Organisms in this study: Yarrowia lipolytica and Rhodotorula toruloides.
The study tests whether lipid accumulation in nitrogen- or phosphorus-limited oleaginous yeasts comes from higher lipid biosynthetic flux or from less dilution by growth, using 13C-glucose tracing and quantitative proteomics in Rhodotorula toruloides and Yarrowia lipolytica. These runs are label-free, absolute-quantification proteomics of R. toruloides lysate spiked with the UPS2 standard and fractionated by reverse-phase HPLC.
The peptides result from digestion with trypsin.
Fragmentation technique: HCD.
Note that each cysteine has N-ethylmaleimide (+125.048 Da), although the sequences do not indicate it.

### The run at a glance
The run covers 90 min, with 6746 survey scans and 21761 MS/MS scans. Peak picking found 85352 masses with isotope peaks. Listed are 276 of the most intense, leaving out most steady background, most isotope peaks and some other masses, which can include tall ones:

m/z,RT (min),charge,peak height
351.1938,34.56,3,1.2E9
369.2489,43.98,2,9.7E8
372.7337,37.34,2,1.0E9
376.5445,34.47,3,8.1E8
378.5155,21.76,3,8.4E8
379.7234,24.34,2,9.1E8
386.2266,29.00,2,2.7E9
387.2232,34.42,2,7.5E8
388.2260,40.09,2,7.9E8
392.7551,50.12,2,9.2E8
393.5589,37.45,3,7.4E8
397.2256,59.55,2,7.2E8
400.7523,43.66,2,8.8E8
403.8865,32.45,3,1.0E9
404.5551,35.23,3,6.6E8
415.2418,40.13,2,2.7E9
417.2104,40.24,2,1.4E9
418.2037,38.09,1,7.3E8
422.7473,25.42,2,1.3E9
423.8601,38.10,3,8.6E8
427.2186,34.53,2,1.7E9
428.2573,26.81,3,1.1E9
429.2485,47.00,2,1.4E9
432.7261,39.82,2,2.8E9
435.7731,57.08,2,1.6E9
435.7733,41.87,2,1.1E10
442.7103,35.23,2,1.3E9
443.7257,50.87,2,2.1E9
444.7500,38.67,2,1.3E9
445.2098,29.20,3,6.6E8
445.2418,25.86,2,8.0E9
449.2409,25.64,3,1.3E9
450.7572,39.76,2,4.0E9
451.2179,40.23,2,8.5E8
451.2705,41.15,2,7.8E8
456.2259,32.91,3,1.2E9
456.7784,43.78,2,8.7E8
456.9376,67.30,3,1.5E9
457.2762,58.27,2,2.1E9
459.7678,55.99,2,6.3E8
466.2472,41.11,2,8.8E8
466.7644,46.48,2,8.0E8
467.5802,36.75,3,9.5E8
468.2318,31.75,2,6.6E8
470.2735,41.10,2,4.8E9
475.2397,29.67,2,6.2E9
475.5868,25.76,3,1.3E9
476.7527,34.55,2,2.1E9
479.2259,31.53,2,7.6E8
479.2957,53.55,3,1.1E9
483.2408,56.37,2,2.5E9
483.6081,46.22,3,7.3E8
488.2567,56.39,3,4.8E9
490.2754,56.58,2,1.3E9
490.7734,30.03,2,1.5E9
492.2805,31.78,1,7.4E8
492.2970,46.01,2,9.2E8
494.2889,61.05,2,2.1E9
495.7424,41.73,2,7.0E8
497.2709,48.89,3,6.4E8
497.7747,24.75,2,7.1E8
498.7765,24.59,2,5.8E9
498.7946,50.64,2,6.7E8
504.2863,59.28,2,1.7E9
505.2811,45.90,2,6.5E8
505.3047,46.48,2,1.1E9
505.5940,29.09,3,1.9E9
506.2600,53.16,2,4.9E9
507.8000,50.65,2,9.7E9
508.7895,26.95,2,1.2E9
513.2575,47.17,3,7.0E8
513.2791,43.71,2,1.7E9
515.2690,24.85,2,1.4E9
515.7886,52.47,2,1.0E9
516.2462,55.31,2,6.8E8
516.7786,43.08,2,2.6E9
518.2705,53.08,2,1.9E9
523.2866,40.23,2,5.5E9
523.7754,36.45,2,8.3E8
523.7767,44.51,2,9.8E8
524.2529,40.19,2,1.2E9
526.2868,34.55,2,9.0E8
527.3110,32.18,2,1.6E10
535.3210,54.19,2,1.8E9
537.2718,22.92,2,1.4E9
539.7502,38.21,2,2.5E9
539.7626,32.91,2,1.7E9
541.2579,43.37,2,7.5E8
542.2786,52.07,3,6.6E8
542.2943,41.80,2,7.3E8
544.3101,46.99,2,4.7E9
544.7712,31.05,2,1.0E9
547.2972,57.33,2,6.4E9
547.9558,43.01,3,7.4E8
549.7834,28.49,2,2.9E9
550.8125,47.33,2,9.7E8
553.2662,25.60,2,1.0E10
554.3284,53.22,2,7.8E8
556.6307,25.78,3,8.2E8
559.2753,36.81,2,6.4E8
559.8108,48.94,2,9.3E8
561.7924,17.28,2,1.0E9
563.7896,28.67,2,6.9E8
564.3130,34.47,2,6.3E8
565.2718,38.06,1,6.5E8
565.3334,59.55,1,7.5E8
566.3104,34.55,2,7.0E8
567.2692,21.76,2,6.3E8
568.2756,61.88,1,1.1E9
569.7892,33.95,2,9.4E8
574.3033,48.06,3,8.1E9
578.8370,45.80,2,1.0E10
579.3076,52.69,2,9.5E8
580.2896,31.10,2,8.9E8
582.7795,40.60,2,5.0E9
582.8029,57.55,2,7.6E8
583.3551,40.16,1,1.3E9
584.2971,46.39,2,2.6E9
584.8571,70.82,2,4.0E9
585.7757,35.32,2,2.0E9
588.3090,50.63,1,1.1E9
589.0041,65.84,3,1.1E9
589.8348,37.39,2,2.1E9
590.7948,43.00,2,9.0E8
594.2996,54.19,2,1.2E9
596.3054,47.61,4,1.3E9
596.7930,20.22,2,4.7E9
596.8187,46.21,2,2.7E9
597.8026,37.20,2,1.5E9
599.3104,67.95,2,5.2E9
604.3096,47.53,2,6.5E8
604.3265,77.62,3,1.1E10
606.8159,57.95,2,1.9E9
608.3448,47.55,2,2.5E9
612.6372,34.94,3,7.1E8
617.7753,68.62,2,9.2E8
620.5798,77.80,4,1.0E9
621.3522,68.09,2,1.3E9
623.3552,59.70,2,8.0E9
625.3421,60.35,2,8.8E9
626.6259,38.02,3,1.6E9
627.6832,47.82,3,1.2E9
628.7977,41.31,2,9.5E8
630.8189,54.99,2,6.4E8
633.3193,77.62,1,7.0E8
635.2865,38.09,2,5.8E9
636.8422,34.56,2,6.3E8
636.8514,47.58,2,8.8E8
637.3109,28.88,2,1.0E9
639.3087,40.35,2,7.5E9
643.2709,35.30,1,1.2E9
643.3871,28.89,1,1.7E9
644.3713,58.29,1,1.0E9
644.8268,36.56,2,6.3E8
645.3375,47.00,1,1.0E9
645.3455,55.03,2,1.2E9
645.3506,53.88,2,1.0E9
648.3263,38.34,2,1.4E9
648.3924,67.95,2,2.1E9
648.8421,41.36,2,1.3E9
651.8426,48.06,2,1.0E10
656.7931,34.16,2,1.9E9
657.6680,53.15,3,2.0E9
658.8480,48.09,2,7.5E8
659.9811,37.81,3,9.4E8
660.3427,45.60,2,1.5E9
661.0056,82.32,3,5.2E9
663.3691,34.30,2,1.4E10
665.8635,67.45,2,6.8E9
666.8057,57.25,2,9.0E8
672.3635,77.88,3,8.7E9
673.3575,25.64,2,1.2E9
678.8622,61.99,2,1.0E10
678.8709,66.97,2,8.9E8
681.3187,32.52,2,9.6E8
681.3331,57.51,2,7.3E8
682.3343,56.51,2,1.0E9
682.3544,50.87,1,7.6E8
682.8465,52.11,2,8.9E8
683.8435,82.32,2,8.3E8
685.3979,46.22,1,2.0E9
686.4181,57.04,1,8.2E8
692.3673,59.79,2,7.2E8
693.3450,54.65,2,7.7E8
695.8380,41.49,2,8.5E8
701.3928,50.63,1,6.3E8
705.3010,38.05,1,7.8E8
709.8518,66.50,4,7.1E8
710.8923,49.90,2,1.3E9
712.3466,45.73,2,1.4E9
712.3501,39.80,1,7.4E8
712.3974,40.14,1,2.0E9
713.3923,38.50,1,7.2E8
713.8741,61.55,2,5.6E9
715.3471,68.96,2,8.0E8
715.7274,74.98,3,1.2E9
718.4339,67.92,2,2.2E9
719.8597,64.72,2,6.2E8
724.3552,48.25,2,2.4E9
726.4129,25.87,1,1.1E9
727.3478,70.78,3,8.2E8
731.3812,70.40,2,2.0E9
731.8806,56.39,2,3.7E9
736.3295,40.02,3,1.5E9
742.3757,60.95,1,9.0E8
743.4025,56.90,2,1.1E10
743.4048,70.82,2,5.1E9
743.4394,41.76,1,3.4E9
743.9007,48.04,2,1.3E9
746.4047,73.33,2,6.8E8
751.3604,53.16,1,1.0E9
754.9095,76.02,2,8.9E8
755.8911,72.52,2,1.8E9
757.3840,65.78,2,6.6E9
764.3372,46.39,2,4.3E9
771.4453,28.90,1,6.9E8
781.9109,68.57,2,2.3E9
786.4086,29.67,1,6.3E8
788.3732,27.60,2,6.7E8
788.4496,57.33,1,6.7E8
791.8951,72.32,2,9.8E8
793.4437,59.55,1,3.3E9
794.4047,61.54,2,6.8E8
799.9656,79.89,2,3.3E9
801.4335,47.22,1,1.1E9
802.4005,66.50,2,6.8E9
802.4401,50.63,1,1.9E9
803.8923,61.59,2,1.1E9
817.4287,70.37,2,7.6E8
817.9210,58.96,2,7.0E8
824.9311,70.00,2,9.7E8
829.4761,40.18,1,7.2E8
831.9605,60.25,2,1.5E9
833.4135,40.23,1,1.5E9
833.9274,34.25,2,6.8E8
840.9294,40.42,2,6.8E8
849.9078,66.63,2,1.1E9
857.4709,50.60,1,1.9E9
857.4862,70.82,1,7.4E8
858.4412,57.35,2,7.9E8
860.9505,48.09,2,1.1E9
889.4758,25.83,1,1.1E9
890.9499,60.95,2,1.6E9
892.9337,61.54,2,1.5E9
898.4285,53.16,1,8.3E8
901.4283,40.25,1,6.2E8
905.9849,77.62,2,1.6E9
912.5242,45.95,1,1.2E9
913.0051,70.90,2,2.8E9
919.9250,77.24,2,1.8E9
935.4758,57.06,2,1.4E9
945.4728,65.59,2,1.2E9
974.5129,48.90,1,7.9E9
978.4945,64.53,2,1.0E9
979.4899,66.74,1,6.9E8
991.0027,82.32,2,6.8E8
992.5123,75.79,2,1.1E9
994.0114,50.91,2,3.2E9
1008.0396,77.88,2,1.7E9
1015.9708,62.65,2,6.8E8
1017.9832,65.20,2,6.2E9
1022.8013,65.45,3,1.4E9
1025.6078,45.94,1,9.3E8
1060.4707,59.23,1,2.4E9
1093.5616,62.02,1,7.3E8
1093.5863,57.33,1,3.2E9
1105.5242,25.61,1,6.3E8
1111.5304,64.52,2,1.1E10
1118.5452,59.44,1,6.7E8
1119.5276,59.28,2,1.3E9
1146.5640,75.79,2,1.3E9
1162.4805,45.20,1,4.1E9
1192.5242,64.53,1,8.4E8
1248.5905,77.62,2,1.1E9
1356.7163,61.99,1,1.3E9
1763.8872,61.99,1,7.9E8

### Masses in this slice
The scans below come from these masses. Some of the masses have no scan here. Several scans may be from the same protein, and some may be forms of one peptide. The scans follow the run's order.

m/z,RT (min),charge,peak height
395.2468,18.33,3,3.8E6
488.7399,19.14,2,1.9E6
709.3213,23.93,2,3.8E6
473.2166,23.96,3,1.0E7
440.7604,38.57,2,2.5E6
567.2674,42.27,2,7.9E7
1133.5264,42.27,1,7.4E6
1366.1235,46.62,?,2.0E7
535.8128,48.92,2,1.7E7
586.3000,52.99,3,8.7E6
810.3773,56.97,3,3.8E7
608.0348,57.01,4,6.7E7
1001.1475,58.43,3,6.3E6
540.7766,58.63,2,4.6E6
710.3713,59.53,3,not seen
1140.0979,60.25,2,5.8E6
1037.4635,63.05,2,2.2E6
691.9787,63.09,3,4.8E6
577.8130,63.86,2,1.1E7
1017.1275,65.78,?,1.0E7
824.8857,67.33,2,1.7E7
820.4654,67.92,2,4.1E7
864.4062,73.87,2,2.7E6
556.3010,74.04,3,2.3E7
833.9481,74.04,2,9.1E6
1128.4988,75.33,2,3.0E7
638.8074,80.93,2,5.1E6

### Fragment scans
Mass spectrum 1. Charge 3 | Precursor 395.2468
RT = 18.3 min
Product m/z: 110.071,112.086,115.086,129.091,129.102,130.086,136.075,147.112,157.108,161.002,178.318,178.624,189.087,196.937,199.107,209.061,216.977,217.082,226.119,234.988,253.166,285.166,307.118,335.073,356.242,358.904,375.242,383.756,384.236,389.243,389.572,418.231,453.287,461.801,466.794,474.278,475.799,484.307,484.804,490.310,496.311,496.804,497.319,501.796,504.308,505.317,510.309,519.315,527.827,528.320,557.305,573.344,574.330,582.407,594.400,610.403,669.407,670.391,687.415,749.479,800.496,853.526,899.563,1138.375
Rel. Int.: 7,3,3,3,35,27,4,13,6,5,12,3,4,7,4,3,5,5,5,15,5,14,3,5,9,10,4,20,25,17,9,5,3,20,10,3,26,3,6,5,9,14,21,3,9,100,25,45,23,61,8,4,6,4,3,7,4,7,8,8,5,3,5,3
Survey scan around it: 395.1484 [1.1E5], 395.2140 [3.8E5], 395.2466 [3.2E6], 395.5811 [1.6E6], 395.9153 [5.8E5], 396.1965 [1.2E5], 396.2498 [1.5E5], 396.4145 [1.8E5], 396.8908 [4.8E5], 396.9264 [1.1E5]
Putative IDs: {"RQVLIRPSSK": "99%"}
Source protein: RHTO0S06e05842g1_1 (FGENESH: predicted gene_3.416, A0A061AX20)
Assigned peaks:
ion	m/z
y1	147.11
y4	418.23
y5	574.33
y6	687.42
y7	800.50
y8	899.56
b2	285.17
b3	384.24
b4	497.32
b5	610.40
b6^2	383.76
b8^2	475.80
b9^2	519.32
y1-H2O	129.10
y1-NH3	130.09
y5-NH3	557.31
y6-H2O	669.41
y6-NH3	670.39
y9-H2O^2	505.32
b6-NH3	749.48
b6-NH3^2	375.24
b8-H2O^2	466.79
b9-H2O^2	510.31
a3	356.24
a5	582.41
prec-H2O^3	389.24
prec-NH3^3	389.57
Imm-R-NH3	112.09

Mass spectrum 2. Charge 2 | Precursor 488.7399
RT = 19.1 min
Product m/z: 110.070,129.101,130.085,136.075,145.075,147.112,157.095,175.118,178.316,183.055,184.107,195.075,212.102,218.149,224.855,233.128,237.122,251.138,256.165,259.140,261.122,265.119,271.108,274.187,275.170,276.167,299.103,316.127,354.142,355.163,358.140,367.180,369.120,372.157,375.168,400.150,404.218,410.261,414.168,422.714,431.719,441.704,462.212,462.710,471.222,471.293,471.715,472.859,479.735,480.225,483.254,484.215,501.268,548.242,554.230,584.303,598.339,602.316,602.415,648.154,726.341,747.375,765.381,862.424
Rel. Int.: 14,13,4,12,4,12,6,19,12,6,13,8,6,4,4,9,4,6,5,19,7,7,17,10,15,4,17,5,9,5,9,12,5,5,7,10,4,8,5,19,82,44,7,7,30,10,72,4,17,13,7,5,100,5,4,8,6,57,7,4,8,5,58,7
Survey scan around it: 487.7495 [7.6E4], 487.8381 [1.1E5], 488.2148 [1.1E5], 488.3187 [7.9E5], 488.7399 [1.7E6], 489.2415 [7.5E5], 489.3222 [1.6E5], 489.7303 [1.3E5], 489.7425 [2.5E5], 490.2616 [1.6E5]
Putative IDs: {"NPYTPEGAK": "99%"}
Source protein: 1,3-beta-glucan synthase (RHTO0S_02e07580g, A0A061AQ45)
Assigned peaks:
ion	m/z
y1	147.11
y2	218.15
y3	275.17
y4	404.22
y5	501.27
y5^2	251.14
y6	602.32
y7	765.38
y8	862.42
y8^2	431.72
b2	212.10
b3	375.17
y1-H2O	129.10
y1-NH3	130.09
y5-H2O	483.25
y6-H2O	584.30
y7-H2O	747.38
y8-H2O^2	422.71
b2-NH3	195.08
b3-NH3	358.14
a2	184.11
prec-H2O^2	479.74
prec-NH3^2	480.23
int. PY-CO	233.13
int. YT-CO	237.12
int. PY	261.12
int. YT	265.12
int. PEGA	355.16
Imm-Y	136.08

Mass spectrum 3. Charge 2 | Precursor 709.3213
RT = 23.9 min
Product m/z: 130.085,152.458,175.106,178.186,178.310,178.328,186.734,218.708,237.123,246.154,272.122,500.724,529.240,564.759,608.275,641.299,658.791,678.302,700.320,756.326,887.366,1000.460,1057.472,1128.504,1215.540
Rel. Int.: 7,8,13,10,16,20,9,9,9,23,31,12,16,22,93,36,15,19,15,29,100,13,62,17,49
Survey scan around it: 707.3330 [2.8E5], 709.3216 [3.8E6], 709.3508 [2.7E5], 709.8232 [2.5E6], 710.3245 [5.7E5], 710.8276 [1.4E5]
Putative IDs: {"TTSAGIMDHEEAR": "99%"}
Source protein: RHTO0S06e05842g1_1 (FGENESH: predicted gene_3.416, A0A061AX20)
Assigned peaks:
ion	m/z
y2	246.15
y5	641.30
y6	756.33
y7	887.37
y8	1000.46
y8^2	500.72
y9	1057.47
y9^2	529.24
y10	1128.50
y10^2	564.76
y11	1215.54
y11^2	608.28
y12^2	658.79
b3-H2O	272.12
a2	175.11
prec-H2O^2	700.32

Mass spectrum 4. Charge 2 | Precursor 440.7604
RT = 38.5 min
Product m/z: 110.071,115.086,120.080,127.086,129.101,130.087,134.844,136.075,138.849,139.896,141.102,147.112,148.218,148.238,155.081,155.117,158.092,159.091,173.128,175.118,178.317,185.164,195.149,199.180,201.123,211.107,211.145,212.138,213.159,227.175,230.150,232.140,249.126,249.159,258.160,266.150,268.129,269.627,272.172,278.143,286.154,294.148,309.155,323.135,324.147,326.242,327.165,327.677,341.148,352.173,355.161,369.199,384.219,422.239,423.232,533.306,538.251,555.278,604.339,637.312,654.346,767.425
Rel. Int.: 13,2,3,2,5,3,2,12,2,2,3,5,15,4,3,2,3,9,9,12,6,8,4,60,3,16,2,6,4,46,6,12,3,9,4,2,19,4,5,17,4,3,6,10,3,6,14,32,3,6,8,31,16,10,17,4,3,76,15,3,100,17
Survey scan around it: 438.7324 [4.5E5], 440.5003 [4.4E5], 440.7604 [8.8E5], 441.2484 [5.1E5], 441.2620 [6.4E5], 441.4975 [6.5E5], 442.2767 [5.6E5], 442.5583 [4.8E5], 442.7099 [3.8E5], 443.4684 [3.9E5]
Putative IDs: {"LLVWHGR": "99%"}
Source protein: Phospholipid-transporting ATPase (AAT19DRAFT_10754, A0A2S9ZZP1)
Assigned peaks:
ion	m/z
y1	175.12
y2	232.14
y3	369.20
y4	555.28
y4^2	278.14
y5	654.35
y5^2	327.68
y6	767.43
y6^2	384.22
b2	227.18
b3	326.24
y1-NH3	158.09
y3-NH3	352.17
y4-NH3	538.25
y4-NH3^2	269.63
a2	199.18
int. LV-CO	185.16
int. LV	213.16
int. VW-CO	258.16
int. VW	286.15
int. WH	324.15
Imm-H	110.07
Imm-W	159.09

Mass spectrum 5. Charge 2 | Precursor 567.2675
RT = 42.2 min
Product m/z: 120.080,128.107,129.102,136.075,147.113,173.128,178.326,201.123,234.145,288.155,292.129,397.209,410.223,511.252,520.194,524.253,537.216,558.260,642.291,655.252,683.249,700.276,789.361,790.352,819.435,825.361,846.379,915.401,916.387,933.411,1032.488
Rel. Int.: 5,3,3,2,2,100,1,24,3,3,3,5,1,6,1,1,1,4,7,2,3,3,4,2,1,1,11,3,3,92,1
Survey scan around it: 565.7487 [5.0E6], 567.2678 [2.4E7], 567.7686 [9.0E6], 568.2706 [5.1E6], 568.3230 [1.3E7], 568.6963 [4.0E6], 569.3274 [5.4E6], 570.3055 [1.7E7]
Putative IDs: {"TVSGFMNYSK": "99%"}
Source protein: 1,3-beta-glucan synthase (RHTO0S_02e07580g, A0A061AQ45)
Assigned peaks:
ion	m/z
y1	147.11
y2	234.15
y3	397.21
y4	511.25
y5	642.29
y6	789.36
y7	846.38
y8	933.41
y9	1032.49
b2	201.12
b3	288.16
y1-H2O	129.10
y8-H2O	915.40
y8-NH3	916.39
a2	173.13
prec-H2O^2	558.26
int. SGF	292.13
Imm-F	120.08
Imm-Y	136.08

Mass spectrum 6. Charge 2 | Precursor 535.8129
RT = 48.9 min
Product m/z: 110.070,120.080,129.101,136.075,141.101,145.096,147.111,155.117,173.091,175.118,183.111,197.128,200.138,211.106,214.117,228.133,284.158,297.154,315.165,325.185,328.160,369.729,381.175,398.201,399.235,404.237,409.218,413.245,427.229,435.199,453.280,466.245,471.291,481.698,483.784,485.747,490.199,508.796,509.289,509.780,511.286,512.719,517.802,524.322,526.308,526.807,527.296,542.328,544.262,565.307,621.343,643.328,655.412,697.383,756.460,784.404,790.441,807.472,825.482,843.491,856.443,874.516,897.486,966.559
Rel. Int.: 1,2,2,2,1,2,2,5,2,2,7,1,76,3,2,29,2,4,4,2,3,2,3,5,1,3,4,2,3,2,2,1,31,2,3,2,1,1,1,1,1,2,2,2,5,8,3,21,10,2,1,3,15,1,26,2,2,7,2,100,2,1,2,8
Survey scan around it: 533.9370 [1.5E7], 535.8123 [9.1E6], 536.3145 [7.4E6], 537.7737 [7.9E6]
Putative IDs: {"NLSTLAPGGLK": "99%"}
Source protein: FGENESH: predicted gene_9.412 protein (FGENESH: predicted gene_9.412, A0A0K3CL74)
Assigned peaks:
ion	m/z
y1	147.11
y5	471.29
y6	542.33
y7	655.41
y8	756.46
y9	843.49
b2	228.13
b3	315.17
b7	697.38
y1-H2O	129.10
y8-H2O^2	369.73
y9-H2O	825.48
y9-H2O^2	413.25
b2-NH3	211.11
b3-H2O	297.15
b4-H2O	398.20
b5-H2O	511.29
a2	200.14
prec-H2O^2	526.81
prec-NH3^2	527.30
int. PGGL	325.19

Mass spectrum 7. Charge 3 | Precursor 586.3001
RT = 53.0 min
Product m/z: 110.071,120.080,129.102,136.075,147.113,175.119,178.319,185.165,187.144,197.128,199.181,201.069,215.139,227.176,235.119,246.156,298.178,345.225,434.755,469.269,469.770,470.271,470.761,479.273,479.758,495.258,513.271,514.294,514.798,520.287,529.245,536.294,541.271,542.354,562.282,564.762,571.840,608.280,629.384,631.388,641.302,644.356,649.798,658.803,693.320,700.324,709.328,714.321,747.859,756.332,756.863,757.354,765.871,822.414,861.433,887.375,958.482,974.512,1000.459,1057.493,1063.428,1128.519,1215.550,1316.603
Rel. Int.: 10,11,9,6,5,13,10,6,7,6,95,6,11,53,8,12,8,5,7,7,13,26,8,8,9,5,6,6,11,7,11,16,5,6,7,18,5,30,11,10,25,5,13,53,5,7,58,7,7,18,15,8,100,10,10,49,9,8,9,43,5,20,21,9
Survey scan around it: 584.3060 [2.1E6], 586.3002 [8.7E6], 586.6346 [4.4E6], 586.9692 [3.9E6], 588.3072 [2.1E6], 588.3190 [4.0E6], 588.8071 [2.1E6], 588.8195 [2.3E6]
Compared with scan 3, the neutral mass is about 339.25 Da heavier. The peaks in common include that scan's y7, y8, y9^2, y10, y10^2, y11, y11^2 and y12^2.
Putative IDs: {"IILTTSAGIMDHEEAR": "99%"}
Source protein: RHTO0S06e05842g1_1 (FGENESH: predicted gene_3.416, A0A061AX20)
Assigned peaks:
ion	m/z
y1	175.12
y2	246.16
y5	641.30
y6	756.33
y7	887.38
y8	1000.46
y9^2	529.25
y10	1128.52
y10^2	564.76
y11	1215.55
y11^2	608.28
y12	1316.60
y12^2	658.80
y13^2	709.33
y14^2	765.87
y15^2	822.41
b2	227.18
b5	542.35
b6	629.38
y12-H2O^2	649.80
y13-H2O^2	700.32
y14-H2O^2	756.86
y14-NH3^2	757.35
a2	199.18
int. LT-CO	187.14
int. LT-H2O	197.13
int. LT	215.14
Imm-H	110.07

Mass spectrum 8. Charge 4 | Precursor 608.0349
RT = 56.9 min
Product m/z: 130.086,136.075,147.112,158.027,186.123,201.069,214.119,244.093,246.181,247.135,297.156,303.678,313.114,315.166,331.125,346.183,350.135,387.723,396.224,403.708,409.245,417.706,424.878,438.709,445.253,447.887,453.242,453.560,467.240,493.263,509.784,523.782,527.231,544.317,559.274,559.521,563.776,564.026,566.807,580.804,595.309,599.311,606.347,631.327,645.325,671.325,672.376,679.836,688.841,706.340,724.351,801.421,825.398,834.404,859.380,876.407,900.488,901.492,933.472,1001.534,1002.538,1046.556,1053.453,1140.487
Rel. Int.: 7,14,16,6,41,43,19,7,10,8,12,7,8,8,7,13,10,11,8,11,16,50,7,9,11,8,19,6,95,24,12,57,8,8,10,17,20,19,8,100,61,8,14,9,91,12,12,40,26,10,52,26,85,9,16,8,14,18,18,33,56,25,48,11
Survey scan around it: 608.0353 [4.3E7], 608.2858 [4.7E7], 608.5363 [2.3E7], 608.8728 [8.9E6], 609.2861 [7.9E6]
Putative IDs: {"RQAHLCVLNESCTEGEYVK": "99%"}
Source protein: 40S ribosomal protein S12 (Rt10032_c07g3032, A0A511KGH5)
Assigned peaks:
ion	m/z
y1	147.11
y2	246.18
y3	409.25
y5	595.31
y6	724.35
y7	825.40
y8	1053.45
y8^2	527.23
y9	1140.49
b4	493.26
b4^2	247.14
b5	606.35
b5^2	303.68
b6	834.40
b6^2	417.71
b7	933.47
b7^2	467.24
b8	1046.56
b8^2	523.78
b9^2	580.80
b10^2	645.33
b11^2	688.84
y1-NH3	130.09
y6-H2O	706.34
b11-H2O^2	679.84
int. NE	244.09
int. NES-H2O	313.11
int. NES	331.13
int. GEY	350.14
Imm-Y	136.08

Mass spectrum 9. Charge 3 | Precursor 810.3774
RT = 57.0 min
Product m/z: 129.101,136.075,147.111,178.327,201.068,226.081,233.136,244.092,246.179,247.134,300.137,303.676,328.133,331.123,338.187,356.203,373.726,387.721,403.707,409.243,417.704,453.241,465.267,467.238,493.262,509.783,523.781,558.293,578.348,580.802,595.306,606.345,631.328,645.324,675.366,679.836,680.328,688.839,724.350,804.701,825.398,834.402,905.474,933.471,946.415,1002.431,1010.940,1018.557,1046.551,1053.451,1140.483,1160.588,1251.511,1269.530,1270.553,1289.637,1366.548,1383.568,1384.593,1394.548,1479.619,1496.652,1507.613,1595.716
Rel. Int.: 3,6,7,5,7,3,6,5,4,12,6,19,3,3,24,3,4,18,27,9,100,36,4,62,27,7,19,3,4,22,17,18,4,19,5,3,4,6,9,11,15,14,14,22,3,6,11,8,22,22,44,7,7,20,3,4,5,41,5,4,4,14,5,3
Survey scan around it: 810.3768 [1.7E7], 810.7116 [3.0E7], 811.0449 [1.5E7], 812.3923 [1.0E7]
The same neutral mass as scan 8, at another charge and at about the same time. Recurring here: scan 8's y1, y2, y3, y5, y6, y7, y8 and y9.
Putative IDs: {"RQAHLCVLNESCTEGEYVK": "99%"}
Source protein: 40S ribosomal protein S12 (Rt10032_c07g3032, A0A511KGH5)
Assigned peaks:
ion	m/z
y1	147.11
y2	246.18
y3	409.24
y5	595.31
y6	724.35
y7	825.40
y8	1053.45
y9	1140.48
y10	1269.53
y11	1383.57
y12	1496.65
y13	1595.72
b3	356.20
b4	493.26
b4^2	247.13
b5	606.35
b5^2	303.68
b6	834.40
b6^2	417.70
b7	933.47
b7^2	467.24
b8	1046.55
b8^2	523.78
b9	1160.59
b9^2	580.80
b10	1289.64
b10^2	645.32
b11^2	688.84
b15^2	946.42
b16^2	1010.94
y1-H2O	129.10
y10-H2O	1251.51
y11-NH3	1366.55
y12-NH3	1479.62
b11-H2O^2	679.84
b11-NH3^2	680.33
b16-NH3^2	1002.43
a4	465.27
a5	578.35
a7	905.47
a8	1018.56
prec-NH3^3	804.70
int. NE-H2O	226.08
int. NE	244.09
int. CV-CO	300.14
int. CV	328.13
int. NES	331.12
Imm-Y	136.08

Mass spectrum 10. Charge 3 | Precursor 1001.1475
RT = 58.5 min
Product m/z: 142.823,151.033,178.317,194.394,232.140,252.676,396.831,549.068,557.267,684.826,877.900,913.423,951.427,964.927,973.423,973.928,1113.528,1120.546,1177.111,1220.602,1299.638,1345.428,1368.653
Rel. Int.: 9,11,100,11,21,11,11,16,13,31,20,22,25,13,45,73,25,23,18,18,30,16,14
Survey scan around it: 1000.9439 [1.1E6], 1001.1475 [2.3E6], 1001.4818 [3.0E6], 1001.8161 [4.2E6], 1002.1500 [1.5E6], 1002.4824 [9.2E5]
Putative IDs: {"ASSSAASSLTTVLASSPDPASPPAHSTSSSSR": "60%", "something else": "40%"}
Source protein: FGENESH: predicted gene_9.412 protein (FGENESH: predicted gene_9.412, A0A0K3CL74), if the peptide is right
Assigned peaks:
ion	m/z
y11	1113.53
y11^2	557.27
y14	1368.65
y14^2	684.83
y18^2	877.90
y19^2	913.42
y23^2	1120.55
y25^2	1220.60
y27^2	1299.64

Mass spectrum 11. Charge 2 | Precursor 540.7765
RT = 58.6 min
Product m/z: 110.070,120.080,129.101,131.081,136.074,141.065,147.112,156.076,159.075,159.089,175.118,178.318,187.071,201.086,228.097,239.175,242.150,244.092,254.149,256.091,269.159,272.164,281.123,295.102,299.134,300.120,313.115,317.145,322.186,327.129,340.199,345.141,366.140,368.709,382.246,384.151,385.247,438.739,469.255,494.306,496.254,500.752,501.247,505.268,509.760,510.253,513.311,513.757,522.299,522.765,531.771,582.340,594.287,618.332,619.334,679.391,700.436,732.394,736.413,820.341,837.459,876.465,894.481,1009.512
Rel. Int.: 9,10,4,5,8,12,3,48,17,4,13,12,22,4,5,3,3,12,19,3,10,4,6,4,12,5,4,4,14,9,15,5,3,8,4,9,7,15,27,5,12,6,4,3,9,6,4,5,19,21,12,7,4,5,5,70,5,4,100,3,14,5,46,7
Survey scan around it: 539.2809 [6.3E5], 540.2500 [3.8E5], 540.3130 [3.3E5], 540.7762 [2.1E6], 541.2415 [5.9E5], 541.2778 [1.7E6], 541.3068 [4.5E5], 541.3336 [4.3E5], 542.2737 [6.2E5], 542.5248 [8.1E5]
Putative IDs: {"ADGTGPIFFR": "99%"}
Source protein: FGENESH: predicted gene_7.9 protein (FGENESH: predicted gene_7.9, A0A0K3CFM0)
Assigned peaks:
ion	m/z
y1	175.12
y2	322.19
y3	469.26
y4	582.34
y5	679.39
y5^2	340.20
y6	736.41
y6^2	368.71
y7	837.46
y8	894.48
y9	1009.51
b2	187.07
b3	244.09
b4	345.14
y8-H2O	876.47
y8-H2O^2	438.74
y9-H2O^2	496.25
b4-H2O	327.13
b5-H2O	384.15
b7-H2O	594.29
a2	159.08
a4	317.15
prec-H2O^2	531.77
Imm-F	120.08

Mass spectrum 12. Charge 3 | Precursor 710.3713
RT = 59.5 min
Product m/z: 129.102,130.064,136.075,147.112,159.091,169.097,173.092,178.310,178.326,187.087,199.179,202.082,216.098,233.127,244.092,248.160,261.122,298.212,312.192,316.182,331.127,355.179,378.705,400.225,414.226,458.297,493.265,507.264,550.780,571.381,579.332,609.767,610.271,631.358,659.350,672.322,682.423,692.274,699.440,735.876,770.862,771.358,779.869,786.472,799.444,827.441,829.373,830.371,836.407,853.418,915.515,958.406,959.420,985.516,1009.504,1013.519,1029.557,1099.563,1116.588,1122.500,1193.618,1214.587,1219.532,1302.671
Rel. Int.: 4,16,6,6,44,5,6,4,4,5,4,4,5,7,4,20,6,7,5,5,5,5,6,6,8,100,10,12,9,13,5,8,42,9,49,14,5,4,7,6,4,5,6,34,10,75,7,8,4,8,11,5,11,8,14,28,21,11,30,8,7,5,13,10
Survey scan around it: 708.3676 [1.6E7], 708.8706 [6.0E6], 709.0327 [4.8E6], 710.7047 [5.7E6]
Putative IDs: {"LREPYPAWSNESQIPLTK": "99%"}
Source protein: 1,3-beta-glucan synthase (RHTO0S_02e07580g, A0A061AQ45)
Assigned peaks:
ion	m/z
y1	147.11
y2	248.16
y4	458.30
y5	571.38
y6	699.44
y7	786.47
y8	915.52
y9	1029.56
y10	1116.59
y11	1302.67
y13^2	735.88
b5	659.35
b6^2	378.71
b7	827.44
b7^2	414.23
b8	1013.52
b8^2	507.26
b9^2	550.78
b10	1214.59
b11^2	672.32
b13^2	779.87
b14^2	836.41
y1-H2O	129.10
y10-NH3	1099.56
b13-H2O^2	770.86
b13-NH3^2	771.36
a5	631.36
a7	799.44
int. PA	169.10
int. SN	202.08
int. SQ	216.10
int. PY-CO	233.13
int. NE	244.09
int. PY	261.12
int. PLT	312.19
int. SNE	331.13
int. PAW	355.18
Imm-Y	136.08
Imm-W	159.09

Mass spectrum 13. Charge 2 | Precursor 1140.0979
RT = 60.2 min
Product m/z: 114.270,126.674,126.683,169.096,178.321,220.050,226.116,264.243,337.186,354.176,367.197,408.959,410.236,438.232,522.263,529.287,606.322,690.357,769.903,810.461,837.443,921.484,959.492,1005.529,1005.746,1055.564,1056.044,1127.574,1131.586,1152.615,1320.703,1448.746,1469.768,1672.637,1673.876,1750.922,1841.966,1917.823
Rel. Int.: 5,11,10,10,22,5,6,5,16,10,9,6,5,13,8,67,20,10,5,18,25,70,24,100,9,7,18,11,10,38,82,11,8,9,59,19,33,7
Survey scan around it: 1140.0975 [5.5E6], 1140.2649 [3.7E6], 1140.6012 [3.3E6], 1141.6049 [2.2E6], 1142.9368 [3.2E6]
Putative IDs: {"APTPAPAPQQPAPSASPAIPAWR": "99%"}
Source protein: FGENESH: predicted gene_7.9 protein (FGENESH: predicted gene_7.9, A0A0K3CFM0)
Assigned peaks:
ion	m/z
y4	529.29
y7	810.46
y10	1055.56
y11	1152.62
y13	1320.70
y14	1448.75
y16	1673.88
y16^2	837.44
y18	1841.97
y18^2	921.48
y20^2	1005.53
y21^2	1056.04
b2	169.10
b4	367.20
b5	438.23
b7	606.32
b10	959.49
b12	1127.57
b19	1750.92
a5	410.24
prec-NH3^2	1131.59
int. PQ	226.12
int. PAPA	337.19
int. PQQ	354.18
int. PAPQQ	522.26

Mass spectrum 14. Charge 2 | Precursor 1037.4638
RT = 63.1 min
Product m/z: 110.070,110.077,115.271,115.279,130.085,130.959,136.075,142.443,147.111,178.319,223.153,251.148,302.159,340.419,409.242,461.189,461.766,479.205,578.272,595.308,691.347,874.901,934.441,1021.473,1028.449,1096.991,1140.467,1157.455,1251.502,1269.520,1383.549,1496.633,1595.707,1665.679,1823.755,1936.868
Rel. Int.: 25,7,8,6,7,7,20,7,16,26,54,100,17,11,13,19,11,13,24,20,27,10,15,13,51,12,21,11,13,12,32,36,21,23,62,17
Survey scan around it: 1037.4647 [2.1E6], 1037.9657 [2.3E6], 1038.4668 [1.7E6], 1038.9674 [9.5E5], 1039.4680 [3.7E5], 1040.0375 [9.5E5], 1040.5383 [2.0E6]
Compared with scan 9, this peptide measures about 355.20 Da lighter. Recurring here: scan 9's y1, y3, y5, y9, y10, y11, y12 and y13. Moved by the same mass: that scan's b5 to 251.15 (b2 here), b6 to 479.21 (b3 here), b7 to 578.27 (b4 here), b8 to 691.35 (b5 here), b10 to 934.44 (b7 here).
Putative IDs: {"HLCVLNESCTEGEYVK": "99%"}
Source protein: 40S ribosomal protein S12 (Rt10032_c07g3032, A0A511KGH5)
Assigned peaks:
ion	m/z
y1	147.11
y3	409.24
y5	595.31
y9	1140.47
y10	1269.52
y11	1383.55
y12	1496.63
y13	1595.71
y14	1823.76
y15	1936.87
b2	251.15
b3	479.21
b4	578.27
b5	691.35
b7	934.44
b8	1021.47
b13	1665.68
y1-NH3	130.09
y10-H2O	1251.50
b3-H2O	461.19
a2	223.15
prec-H2O^2	1028.45
Imm-H	110.07
Imm-Y	136.08

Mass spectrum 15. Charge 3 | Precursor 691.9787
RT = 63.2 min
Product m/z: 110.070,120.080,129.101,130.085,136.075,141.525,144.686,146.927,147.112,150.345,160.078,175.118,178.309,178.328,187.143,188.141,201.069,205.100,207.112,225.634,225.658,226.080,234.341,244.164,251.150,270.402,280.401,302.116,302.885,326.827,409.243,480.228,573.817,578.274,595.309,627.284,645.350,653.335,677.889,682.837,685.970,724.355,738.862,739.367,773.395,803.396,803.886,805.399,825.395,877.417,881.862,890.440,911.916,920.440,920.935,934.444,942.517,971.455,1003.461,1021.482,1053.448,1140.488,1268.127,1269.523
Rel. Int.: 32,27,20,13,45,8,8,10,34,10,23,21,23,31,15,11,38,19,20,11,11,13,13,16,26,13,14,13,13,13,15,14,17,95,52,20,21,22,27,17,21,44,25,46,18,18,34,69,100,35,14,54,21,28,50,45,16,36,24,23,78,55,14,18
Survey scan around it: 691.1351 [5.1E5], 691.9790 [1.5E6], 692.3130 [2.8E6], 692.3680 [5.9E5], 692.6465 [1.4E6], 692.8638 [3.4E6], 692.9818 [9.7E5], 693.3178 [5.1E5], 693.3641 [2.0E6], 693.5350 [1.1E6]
The same neutral mass as scan 14, at another charge and at about the same time. Shared peaks include that scan's b4, b7, b8, y1, y3, y5, y9 and y10.
Putative IDs: {"HLCVLNESCTEGEYVK": "99%"}
Source protein: 40S ribosomal protein S12 (Rt10032_c07g3032, A0A511KGH5)
Assigned peaks:
ion	m/z
y1	147.11
y3	409.24
y5	595.31
y6	724.36
y7	825.40
y8	1053.45
y9	1140.49
y10	1269.52
b2	251.15
b4	578.27
b6	805.40
b7	934.44
b8	1021.48
y1-H2O	129.10
y1-NH3	130.09
b8-H2O	1003.46
prec-H2O^3	685.97
Imm-H	110.07
Imm-Y	136.08

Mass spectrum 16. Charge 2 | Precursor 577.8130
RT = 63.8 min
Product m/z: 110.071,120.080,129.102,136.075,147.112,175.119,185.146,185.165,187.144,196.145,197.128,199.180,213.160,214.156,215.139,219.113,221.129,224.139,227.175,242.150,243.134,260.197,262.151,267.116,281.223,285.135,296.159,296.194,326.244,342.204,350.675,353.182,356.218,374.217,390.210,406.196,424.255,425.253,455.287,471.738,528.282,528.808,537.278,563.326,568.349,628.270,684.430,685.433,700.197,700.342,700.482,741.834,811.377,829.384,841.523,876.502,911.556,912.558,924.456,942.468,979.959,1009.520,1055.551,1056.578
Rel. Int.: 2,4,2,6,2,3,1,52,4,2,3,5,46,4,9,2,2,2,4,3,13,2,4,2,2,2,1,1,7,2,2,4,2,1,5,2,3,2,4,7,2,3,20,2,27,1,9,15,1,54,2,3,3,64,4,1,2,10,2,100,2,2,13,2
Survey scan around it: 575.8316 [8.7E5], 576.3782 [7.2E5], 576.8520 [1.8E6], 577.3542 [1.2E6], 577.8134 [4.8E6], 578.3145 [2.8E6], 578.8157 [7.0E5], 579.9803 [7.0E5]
Putative IDs: {"VLLEYFQSR": "99%"}
Source protein: 40S ribosomal protein S12 (Rt10032_c07g3032, A0A511KGH5)
Assigned peaks:
ion	m/z
y1	175.12
y2	262.15
y3	390.21
y4	537.28
y5	700.34
y5^2	350.68
y6	829.38
y7	942.47
y7^2	471.74
y8	1055.55
y8^2	528.28
b2	213.16
b3	326.24
b4	455.29
y6-H2O	811.38
y7-H2O	924.46
a2	185.17
int. LL-CO	199.18
int. LE-CO	215.14
int. LL	227.18
int. LE	243.13
int. LLE	356.22
int. LEY	406.20
Imm-F	120.08
Imm-Y	136.08

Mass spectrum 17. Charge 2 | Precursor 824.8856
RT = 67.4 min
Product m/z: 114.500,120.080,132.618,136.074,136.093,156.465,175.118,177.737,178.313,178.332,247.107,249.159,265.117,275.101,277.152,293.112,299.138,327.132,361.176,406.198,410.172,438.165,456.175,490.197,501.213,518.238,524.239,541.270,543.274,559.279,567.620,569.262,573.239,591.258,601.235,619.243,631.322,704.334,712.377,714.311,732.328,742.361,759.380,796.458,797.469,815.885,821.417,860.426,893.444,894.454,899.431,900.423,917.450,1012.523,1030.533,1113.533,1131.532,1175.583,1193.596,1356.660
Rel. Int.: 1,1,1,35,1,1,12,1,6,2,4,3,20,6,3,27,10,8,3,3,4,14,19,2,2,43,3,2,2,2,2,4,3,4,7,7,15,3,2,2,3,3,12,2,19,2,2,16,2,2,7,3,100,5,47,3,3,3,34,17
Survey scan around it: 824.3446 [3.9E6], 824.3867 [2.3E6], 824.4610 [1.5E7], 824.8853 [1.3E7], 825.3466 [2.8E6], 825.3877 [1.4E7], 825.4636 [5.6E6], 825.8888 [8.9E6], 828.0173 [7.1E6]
Putative IDs: {"EYYYLGTQLPMDR": "99%"}
Source protein: 1,3-beta-glucan synthase (RHTO0S_02e07580g, A0A061AQ45)
Assigned peaks:
ion	m/z
y1	175.12
y4	518.24
y5	631.32
y6	759.38
y7	860.43
y8	917.45
y9	1030.53
y10	1193.60
y11	1356.66
b2	293.11
b3	456.18
b4	619.24
b5	732.33
b9	1131.53
y4-NH3	501.21
y6-NH3	742.36
y8-H2O	899.43
y8-NH3	900.42
y9-H2O	1012.52
y10-H2O	1175.58
b2-H2O	275.10
b3-H2O	438.17
b5-H2O	714.31
b9-H2O	1113.53
a2	265.12
prec-H2O^2	815.89
int. YL-CO	249.16
int. YL	277.15
int. YY-CO	299.14
int. YY	327.13
int. YYY	490.20
Imm-Y	136.07

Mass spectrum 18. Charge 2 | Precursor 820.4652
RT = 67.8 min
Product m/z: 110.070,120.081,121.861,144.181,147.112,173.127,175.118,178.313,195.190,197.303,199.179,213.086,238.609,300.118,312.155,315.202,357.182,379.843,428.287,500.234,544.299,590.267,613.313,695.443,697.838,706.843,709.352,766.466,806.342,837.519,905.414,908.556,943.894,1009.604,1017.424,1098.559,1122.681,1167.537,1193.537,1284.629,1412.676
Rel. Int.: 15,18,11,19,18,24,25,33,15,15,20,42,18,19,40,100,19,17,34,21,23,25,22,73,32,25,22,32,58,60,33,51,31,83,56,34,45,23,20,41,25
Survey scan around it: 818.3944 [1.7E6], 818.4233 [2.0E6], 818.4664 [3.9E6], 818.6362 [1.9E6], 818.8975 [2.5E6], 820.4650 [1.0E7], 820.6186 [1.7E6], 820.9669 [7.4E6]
Putative IDs: {"SISTELTAAAPAVIPAK": "99%"}
Source protein: Riboflavin kinase (FGENESH: predicted gene_10.1, A0A0K3CK48)
Assigned peaks:
ion	m/z
y1	147.11
y3	315.20
y4	428.29
y7	695.44
y9	837.52
y10	908.56
y11	1009.60
y12	1122.68
b5-H2O	500.23
b6-H2O	613.31
a2	173.13

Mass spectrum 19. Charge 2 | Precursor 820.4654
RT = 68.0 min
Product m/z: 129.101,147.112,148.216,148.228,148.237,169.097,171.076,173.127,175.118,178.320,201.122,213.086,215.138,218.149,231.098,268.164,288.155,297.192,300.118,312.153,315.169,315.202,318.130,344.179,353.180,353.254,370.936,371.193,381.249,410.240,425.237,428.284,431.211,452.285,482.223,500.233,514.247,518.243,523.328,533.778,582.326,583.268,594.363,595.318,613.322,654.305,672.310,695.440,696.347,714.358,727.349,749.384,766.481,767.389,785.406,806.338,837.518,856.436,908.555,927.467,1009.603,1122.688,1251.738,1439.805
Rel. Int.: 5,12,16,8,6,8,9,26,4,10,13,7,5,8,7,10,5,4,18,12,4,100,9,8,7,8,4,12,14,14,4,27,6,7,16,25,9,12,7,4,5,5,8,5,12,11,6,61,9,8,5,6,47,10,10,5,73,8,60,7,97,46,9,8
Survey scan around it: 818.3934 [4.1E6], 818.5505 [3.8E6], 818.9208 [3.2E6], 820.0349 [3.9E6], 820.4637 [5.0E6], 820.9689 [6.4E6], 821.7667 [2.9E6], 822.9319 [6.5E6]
The same precursor as scan 18 and at about the same time. Recurring here: that scan's y1, y3, y4, y7, y9, y10, y11 and y12.
Putative IDs: {"SISTELTAAAPAVIPAK": "99%"}
Source protein: Riboflavin kinase (FGENESH: predicted gene_10.1, A0A0K3CK48)
Assigned peaks:
ion	m/z
y1	147.11
y2	218.15
y3	315.20
y4	428.28
y7	695.44
y8	766.48
y9	837.52
y10	908.56
y11	1009.60
y12	1122.69
y13	1251.74
y15	1439.81
b2	201.12
b3	288.16
b5	518.24
y1-H2O	129.10
y3-H2O	297.19
b4-H2O	371.19
b5-H2O	500.23
b6-H2O	613.32
b7-H2O	714.36
b8-H2O	785.41
b9-H2O	856.44
b10-H2O	927.47
a2	173.13
int. AP	169.10
int. TE-H2O	213.09
int. LT	215.14
int. TE	231.10
int. PAV	268.16
int. STE-H2O	300.12
int. STE	318.13
int. TEL	344.18
int. PAVI	381.25
int. ISTE	431.21

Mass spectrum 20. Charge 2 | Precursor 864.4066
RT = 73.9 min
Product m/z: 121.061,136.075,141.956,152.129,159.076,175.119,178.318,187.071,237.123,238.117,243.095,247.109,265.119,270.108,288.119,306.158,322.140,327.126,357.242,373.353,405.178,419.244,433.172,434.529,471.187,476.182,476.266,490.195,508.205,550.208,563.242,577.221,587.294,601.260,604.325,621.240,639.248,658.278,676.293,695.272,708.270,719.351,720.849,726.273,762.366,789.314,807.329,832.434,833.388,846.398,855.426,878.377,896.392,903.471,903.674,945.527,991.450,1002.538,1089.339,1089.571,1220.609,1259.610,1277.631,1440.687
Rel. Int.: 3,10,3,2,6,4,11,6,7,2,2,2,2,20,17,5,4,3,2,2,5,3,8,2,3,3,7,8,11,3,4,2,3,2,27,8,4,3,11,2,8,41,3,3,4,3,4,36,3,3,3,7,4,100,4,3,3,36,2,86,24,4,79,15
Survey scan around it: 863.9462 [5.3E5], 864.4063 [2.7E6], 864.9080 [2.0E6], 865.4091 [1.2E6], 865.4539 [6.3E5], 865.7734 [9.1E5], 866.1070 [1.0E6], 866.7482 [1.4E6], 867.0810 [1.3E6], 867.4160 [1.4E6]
Putative IDs: {"DATYGMSVAIDQGLMR": "99%"}
Source protein: BY PROTMAP: gi|342321401|gb|EGU13335.1| putative Sulfite oxidase [Rhodotorula glutinis ATCC 204091] (FGENESH: predicted gene_2.403, A0A0K3C921)
Assigned peaks:
ion	m/z
y1	175.12
y2	306.16
y3	419.24
y4	476.27
y5	604.33
y6	719.35
y7	832.43
y8	903.47
y9	1002.54
y10	1089.57
y11	1220.61
y12	1277.63
y13	1440.69
y13^2	720.85
b2	187.07
b3	288.12
b5	508.21
b6	639.25
b7	726.27
y5-NH3	587.29
y12-H2O	1259.61
y14-H2O^2	762.37
b3-H2O	270.11
b4-H2O	433.17
b5-H2O	490.20
b6-H2O	621.24
b7-H2O	708.27
b8-H2O	807.33
b9-H2O	878.38
b10-H2O	991.45
a2	159.08
int. TY-CO	237.12
int. TY-H2O	247.11
int. TY	265.12
int. TYG	322.14
Imm-Y	136.08

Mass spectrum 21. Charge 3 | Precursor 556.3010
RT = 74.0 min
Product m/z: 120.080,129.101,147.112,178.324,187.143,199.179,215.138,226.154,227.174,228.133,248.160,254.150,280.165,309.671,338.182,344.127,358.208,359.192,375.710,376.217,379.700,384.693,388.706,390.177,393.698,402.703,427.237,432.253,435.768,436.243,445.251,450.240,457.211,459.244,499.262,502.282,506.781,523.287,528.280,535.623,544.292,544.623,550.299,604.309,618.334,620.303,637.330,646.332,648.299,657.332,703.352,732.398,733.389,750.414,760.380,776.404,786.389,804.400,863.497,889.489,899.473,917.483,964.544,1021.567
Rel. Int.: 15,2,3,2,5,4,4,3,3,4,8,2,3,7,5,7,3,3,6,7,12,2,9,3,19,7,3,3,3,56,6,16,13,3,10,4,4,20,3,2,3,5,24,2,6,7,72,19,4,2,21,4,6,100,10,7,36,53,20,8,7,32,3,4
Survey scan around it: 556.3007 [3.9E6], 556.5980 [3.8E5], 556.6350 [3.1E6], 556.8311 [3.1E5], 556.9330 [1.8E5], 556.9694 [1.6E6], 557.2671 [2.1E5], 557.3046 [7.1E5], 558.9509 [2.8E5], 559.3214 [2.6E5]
Putative IDs: {"GRDLGFGTILNFQTK": "99%"}
Source protein: 1,3-beta-glucan synthase (RHTO0S_02e07580g, A0A061AQ45)
Assigned peaks:
ion	m/z
y1	147.11
y2	248.16
y3	376.22
y4	523.29
y5	637.33
y6	750.41
y6^2	375.71
y7	863.50
y7^2	432.25
y8	964.54
y9	1021.57
b5	499.26
b6	646.33
b7	703.35
b8	804.40
b8^2	402.70
b9	917.48
b9^2	459.24
y1-H2O	129.10
y3-H2O	358.21
y3-NH3	359.19
y5-NH3	620.30
y6-H2O	732.40
y6-NH3	733.39
y9-H2O^2	502.28
b8-H2O	786.39
b8-H2O^2	393.70
b9-H2O	899.47
b9-H2O^2	450.24
b10-H2O^2	506.78
a6	618.33
a8	776.40
a9	889.49
prec-H2O^3	550.30
int. TI-CO	187.14
int. IL-CO	199.18
int. TI	215.14
int. IL	227.17
int. LN	228.13
int. NFQ	390.18
Imm-F	120.08

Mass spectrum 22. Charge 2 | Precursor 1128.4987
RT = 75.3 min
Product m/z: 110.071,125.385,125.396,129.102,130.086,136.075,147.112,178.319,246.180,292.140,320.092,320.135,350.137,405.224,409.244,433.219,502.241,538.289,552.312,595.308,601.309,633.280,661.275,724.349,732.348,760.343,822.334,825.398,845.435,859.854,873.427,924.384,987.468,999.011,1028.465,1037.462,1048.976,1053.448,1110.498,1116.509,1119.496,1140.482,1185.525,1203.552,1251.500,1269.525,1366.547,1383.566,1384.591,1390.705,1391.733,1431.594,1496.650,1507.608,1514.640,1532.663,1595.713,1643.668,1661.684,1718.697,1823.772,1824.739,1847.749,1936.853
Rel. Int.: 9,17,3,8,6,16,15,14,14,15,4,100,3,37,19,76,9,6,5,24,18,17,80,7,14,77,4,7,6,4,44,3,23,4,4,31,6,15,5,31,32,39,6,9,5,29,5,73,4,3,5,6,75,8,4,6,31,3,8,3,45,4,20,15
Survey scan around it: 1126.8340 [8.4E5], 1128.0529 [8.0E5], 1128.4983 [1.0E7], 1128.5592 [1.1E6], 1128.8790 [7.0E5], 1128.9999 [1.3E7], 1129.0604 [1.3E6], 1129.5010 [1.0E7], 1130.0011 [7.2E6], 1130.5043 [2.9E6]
Against scan 9, the neutral mass is about 173.13 Da lighter. The peaks in common include scan 9's y6, y7, y8, y9, y10, y11, y12 and y13. Moved by the same mass: scan 9's b4 to 320.14 (b3 here), b5 to 433.22 (b4 here), b6 to 661.28 (b5 here), b7 to 760.34 (b6 here), b8 to 873.43 (b7 here).
Putative IDs: {"[Gln->pyro-Glu]-QAHLCVLNESCTEGEYVK": "99%"}
Source protein: 40S ribosomal protein S12 (Rt10032_c07g3032, A0A511KGH5)
Assigned peaks:
ion	m/z
y1	147.11
y2	246.18
y3	409.24
y4	538.29
y5	595.31
y6	724.35
y7	825.40
y8	1053.45
y9	1140.48
y10	1269.53
y11	1383.57
y12	1496.65
y13	1595.71
y14	1823.77
y15	1936.85
y16^2	1037.46
b3	320.14
b4	433.22
b5	661.28
b6	760.34
b7	873.43
b8	987.47
b9	1116.51
b10	1203.55
b11	1431.59
b12	1532.66
b13	1661.68
b14	1718.70
b14^2	859.85
b15	1847.75
b15^2	924.38
y1-H2O	129.10
y1-NH3	130.09
y10-H2O	1251.50
y11-NH3	1366.55
y16-H2O^2	1028.47
b10-H2O	1185.53
b12-H2O	1514.64
b13-H2O	1643.67
b13-H2O^2	822.33
a3	292.14
a4	405.22
a5	633.28
a6	732.35
a7	845.44
prec-H2O^2	1119.50
Imm-H	110.07
Imm-Y	136.08

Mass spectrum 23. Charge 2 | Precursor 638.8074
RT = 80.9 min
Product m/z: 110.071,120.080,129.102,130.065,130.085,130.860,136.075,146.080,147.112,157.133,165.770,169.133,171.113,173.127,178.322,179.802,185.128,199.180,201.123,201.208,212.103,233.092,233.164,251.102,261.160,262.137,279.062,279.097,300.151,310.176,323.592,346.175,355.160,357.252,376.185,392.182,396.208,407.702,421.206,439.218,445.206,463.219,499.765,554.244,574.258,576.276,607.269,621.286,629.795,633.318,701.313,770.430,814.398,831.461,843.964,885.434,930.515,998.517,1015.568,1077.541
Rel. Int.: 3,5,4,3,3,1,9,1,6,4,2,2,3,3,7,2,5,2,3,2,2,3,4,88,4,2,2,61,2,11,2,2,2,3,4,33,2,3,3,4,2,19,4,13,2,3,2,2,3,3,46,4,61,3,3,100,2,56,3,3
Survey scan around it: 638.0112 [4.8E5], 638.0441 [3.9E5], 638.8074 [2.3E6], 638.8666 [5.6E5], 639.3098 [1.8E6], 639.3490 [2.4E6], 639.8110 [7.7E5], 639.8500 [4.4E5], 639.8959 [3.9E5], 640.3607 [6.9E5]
Putative IDs: {"DYLAIFDEYK": "99%"}
Source protein: BY PROTMAP: gi|342321401|gb|EGU13335.1| putative Sulfite oxidase [Rhodotorula glutinis ATCC 204091] (FGENESH: predicted gene_2.403, A0A0K3C921)
Assigned peaks:
ion	m/z
y1	147.11
y2	310.18
y3	439.22
y4	554.24
y5	701.31
y6	814.40
y6^2	407.70
y7	885.43
y8	998.52
y8^2	499.77
b2	279.10
b3	392.18
b4	463.22
y1-H2O	129.10
y1-NH3	130.09
y3-H2O	421.21
b4-H2O	445.21
a2	251.10
int. LA-CO	157.13
int. LA	185.13
int. IF-CO	233.16
int. IF	261.16
int. IFD	376.19
Imm-F	120.08
Imm-Y	136.08

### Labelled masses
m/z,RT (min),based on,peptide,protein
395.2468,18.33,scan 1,RQVLIRPSSK,RHTO0S06e05842g1_1 (A0A061AX20)
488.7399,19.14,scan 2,NPYTPEGAK,"1,3-beta-glucan synthase (A0A061AQ45)"
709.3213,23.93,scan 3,TTSAGIMDHEEAR,RHTO0S06e05842g1_1 (A0A061AX20)
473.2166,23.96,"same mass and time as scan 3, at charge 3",TTSAGIMDHEEAR,RHTO0S06e05842g1_1 (A0A061AX20)
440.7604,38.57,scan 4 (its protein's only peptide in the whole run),LLVWHGR,Phospholipid-transporting ATPase (A0A2S9ZZP1) (rests on one peptide)
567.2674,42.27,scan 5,TVSGFMNYSK,"1,3-beta-glucan synthase (A0A061AQ45)"
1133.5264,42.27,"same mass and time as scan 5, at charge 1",TVSGFMNYSK,"1,3-beta-glucan synthase (A0A061AQ45)"
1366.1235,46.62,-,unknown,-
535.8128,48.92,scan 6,NLSTLAPGGLK,FGENESH: predicted gene_9.412 protein (A0A0K3CL74)
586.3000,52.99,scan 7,IILTTSAGIMDHEEAR,RHTO0S06e05842g1_1 (A0A061AX20)
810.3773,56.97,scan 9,RQAHLCVLNESCTEGEYVK,40S ribosomal protein S12 (A0A511KGH5)
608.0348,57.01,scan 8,RQAHLCVLNESCTEGEYVK,40S ribosomal protein S12 (A0A511KGH5)
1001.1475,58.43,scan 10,ASSSAASSLTTVLASSPDPASPPAHSTSSSSR (uncertain),"FGENESH: predicted gene_9.412 protein (A0A0K3CL74), if the peptide is right"
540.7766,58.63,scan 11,ADGTGPIFFR,FGENESH: predicted gene_7.9 protein (A0A0K3CFM0)
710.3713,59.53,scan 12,LREPYPAWSNESQIPLTK,"1,3-beta-glucan synthase (A0A061AQ45)"
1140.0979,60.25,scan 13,APTPAPAPQQPAPSASPAIPAWR,FGENESH: predicted gene_7.9 protein (A0A0K3CFM0)
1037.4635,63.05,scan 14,HLCVLNESCTEGEYVK,40S ribosomal protein S12 (A0A511KGH5)
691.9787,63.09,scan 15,HLCVLNESCTEGEYVK,40S ribosomal protein S12 (A0A511KGH5)
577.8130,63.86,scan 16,VLLEYFQSR,40S ribosomal protein S12 (A0A511KGH5)
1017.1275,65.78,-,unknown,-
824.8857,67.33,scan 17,EYYYLGTQLPMDR,"1,3-beta-glucan synthase (A0A061AQ45)"
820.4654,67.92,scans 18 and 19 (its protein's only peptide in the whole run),SISTELTAAAPAVIPAK,Riboflavin kinase (A0A0K3CK48) (rests on one peptide)
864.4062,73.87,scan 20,DATYGMSVAIDQGLMR,BY PROTMAP: gi|342321401|gb|EGU13335.1| putative Sulfite oxidase [Rhodotorula glutinis ATCC 204091] (A0A0K3C921)
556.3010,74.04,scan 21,GRDLGFGTILNFQTK,"1,3-beta-glucan synthase (A0A061AQ45)"
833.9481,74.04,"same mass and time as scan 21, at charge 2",GRDLGFGTILNFQTK,"1,3-beta-glucan synthase (A0A061AQ45)"
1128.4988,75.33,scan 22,[Gln->pyro-Glu]-QAHLCVLNESCTEGEYVK,40S ribosomal protein S12 (A0A511KGH5)
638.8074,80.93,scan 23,DYLAIFDEYK,BY PROTMAP: gi|342321401|gb|EGU13335.1| putative Sulfite oxidase [Rhodotorula glutinis ATCC 204091] (A0A0K3C921)

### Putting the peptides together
- Scans 1, 3 and 7: 3 peptides of RHTO0S06e05842g1_1 (FGENESH: predicted gene_3.416, A0A061AX20). These scans cover residues 22-31 and 101-116 of its 129 residues.
- Scans 2, 5, 12, 17 and 21: 5 peptides of 1,3-beta-glucan synthase (RHTO0S_02e07580g, A0A061AQ45). These scans cover residues 113-130, 892-901, 1070-1078, 1184-1198 and 1211-1223 of its 1761 residues.
- Scans 8, 9, 14, 15, 16 and 22: 4 peptides of 40S ribosomal protein S12 (Rt10032_c07g3032, A0A511KGH5). These scans cover residues 62-80 and 140-148 of its 194 residues.
- Scans 11 and 13: 2 peptides of FGENESH: predicted gene_7.9 protein (FGENESH: predicted gene_7.9, A0A0K3CFM0). These scans cover residues 870-892 and 1445-1454 of its 2266 residues.
- Scans 20 and 23: 2 peptides of BY PROTMAP: gi|342321401|gb|EGU13335.1| putative Sulfite oxidase [Rhodotorula glutinis ATCC 204091] (FGENESH: predicted gene_2.403, A0A0K3C921). These scans cover residues 127-142 and 462-471 of its 1623 residues.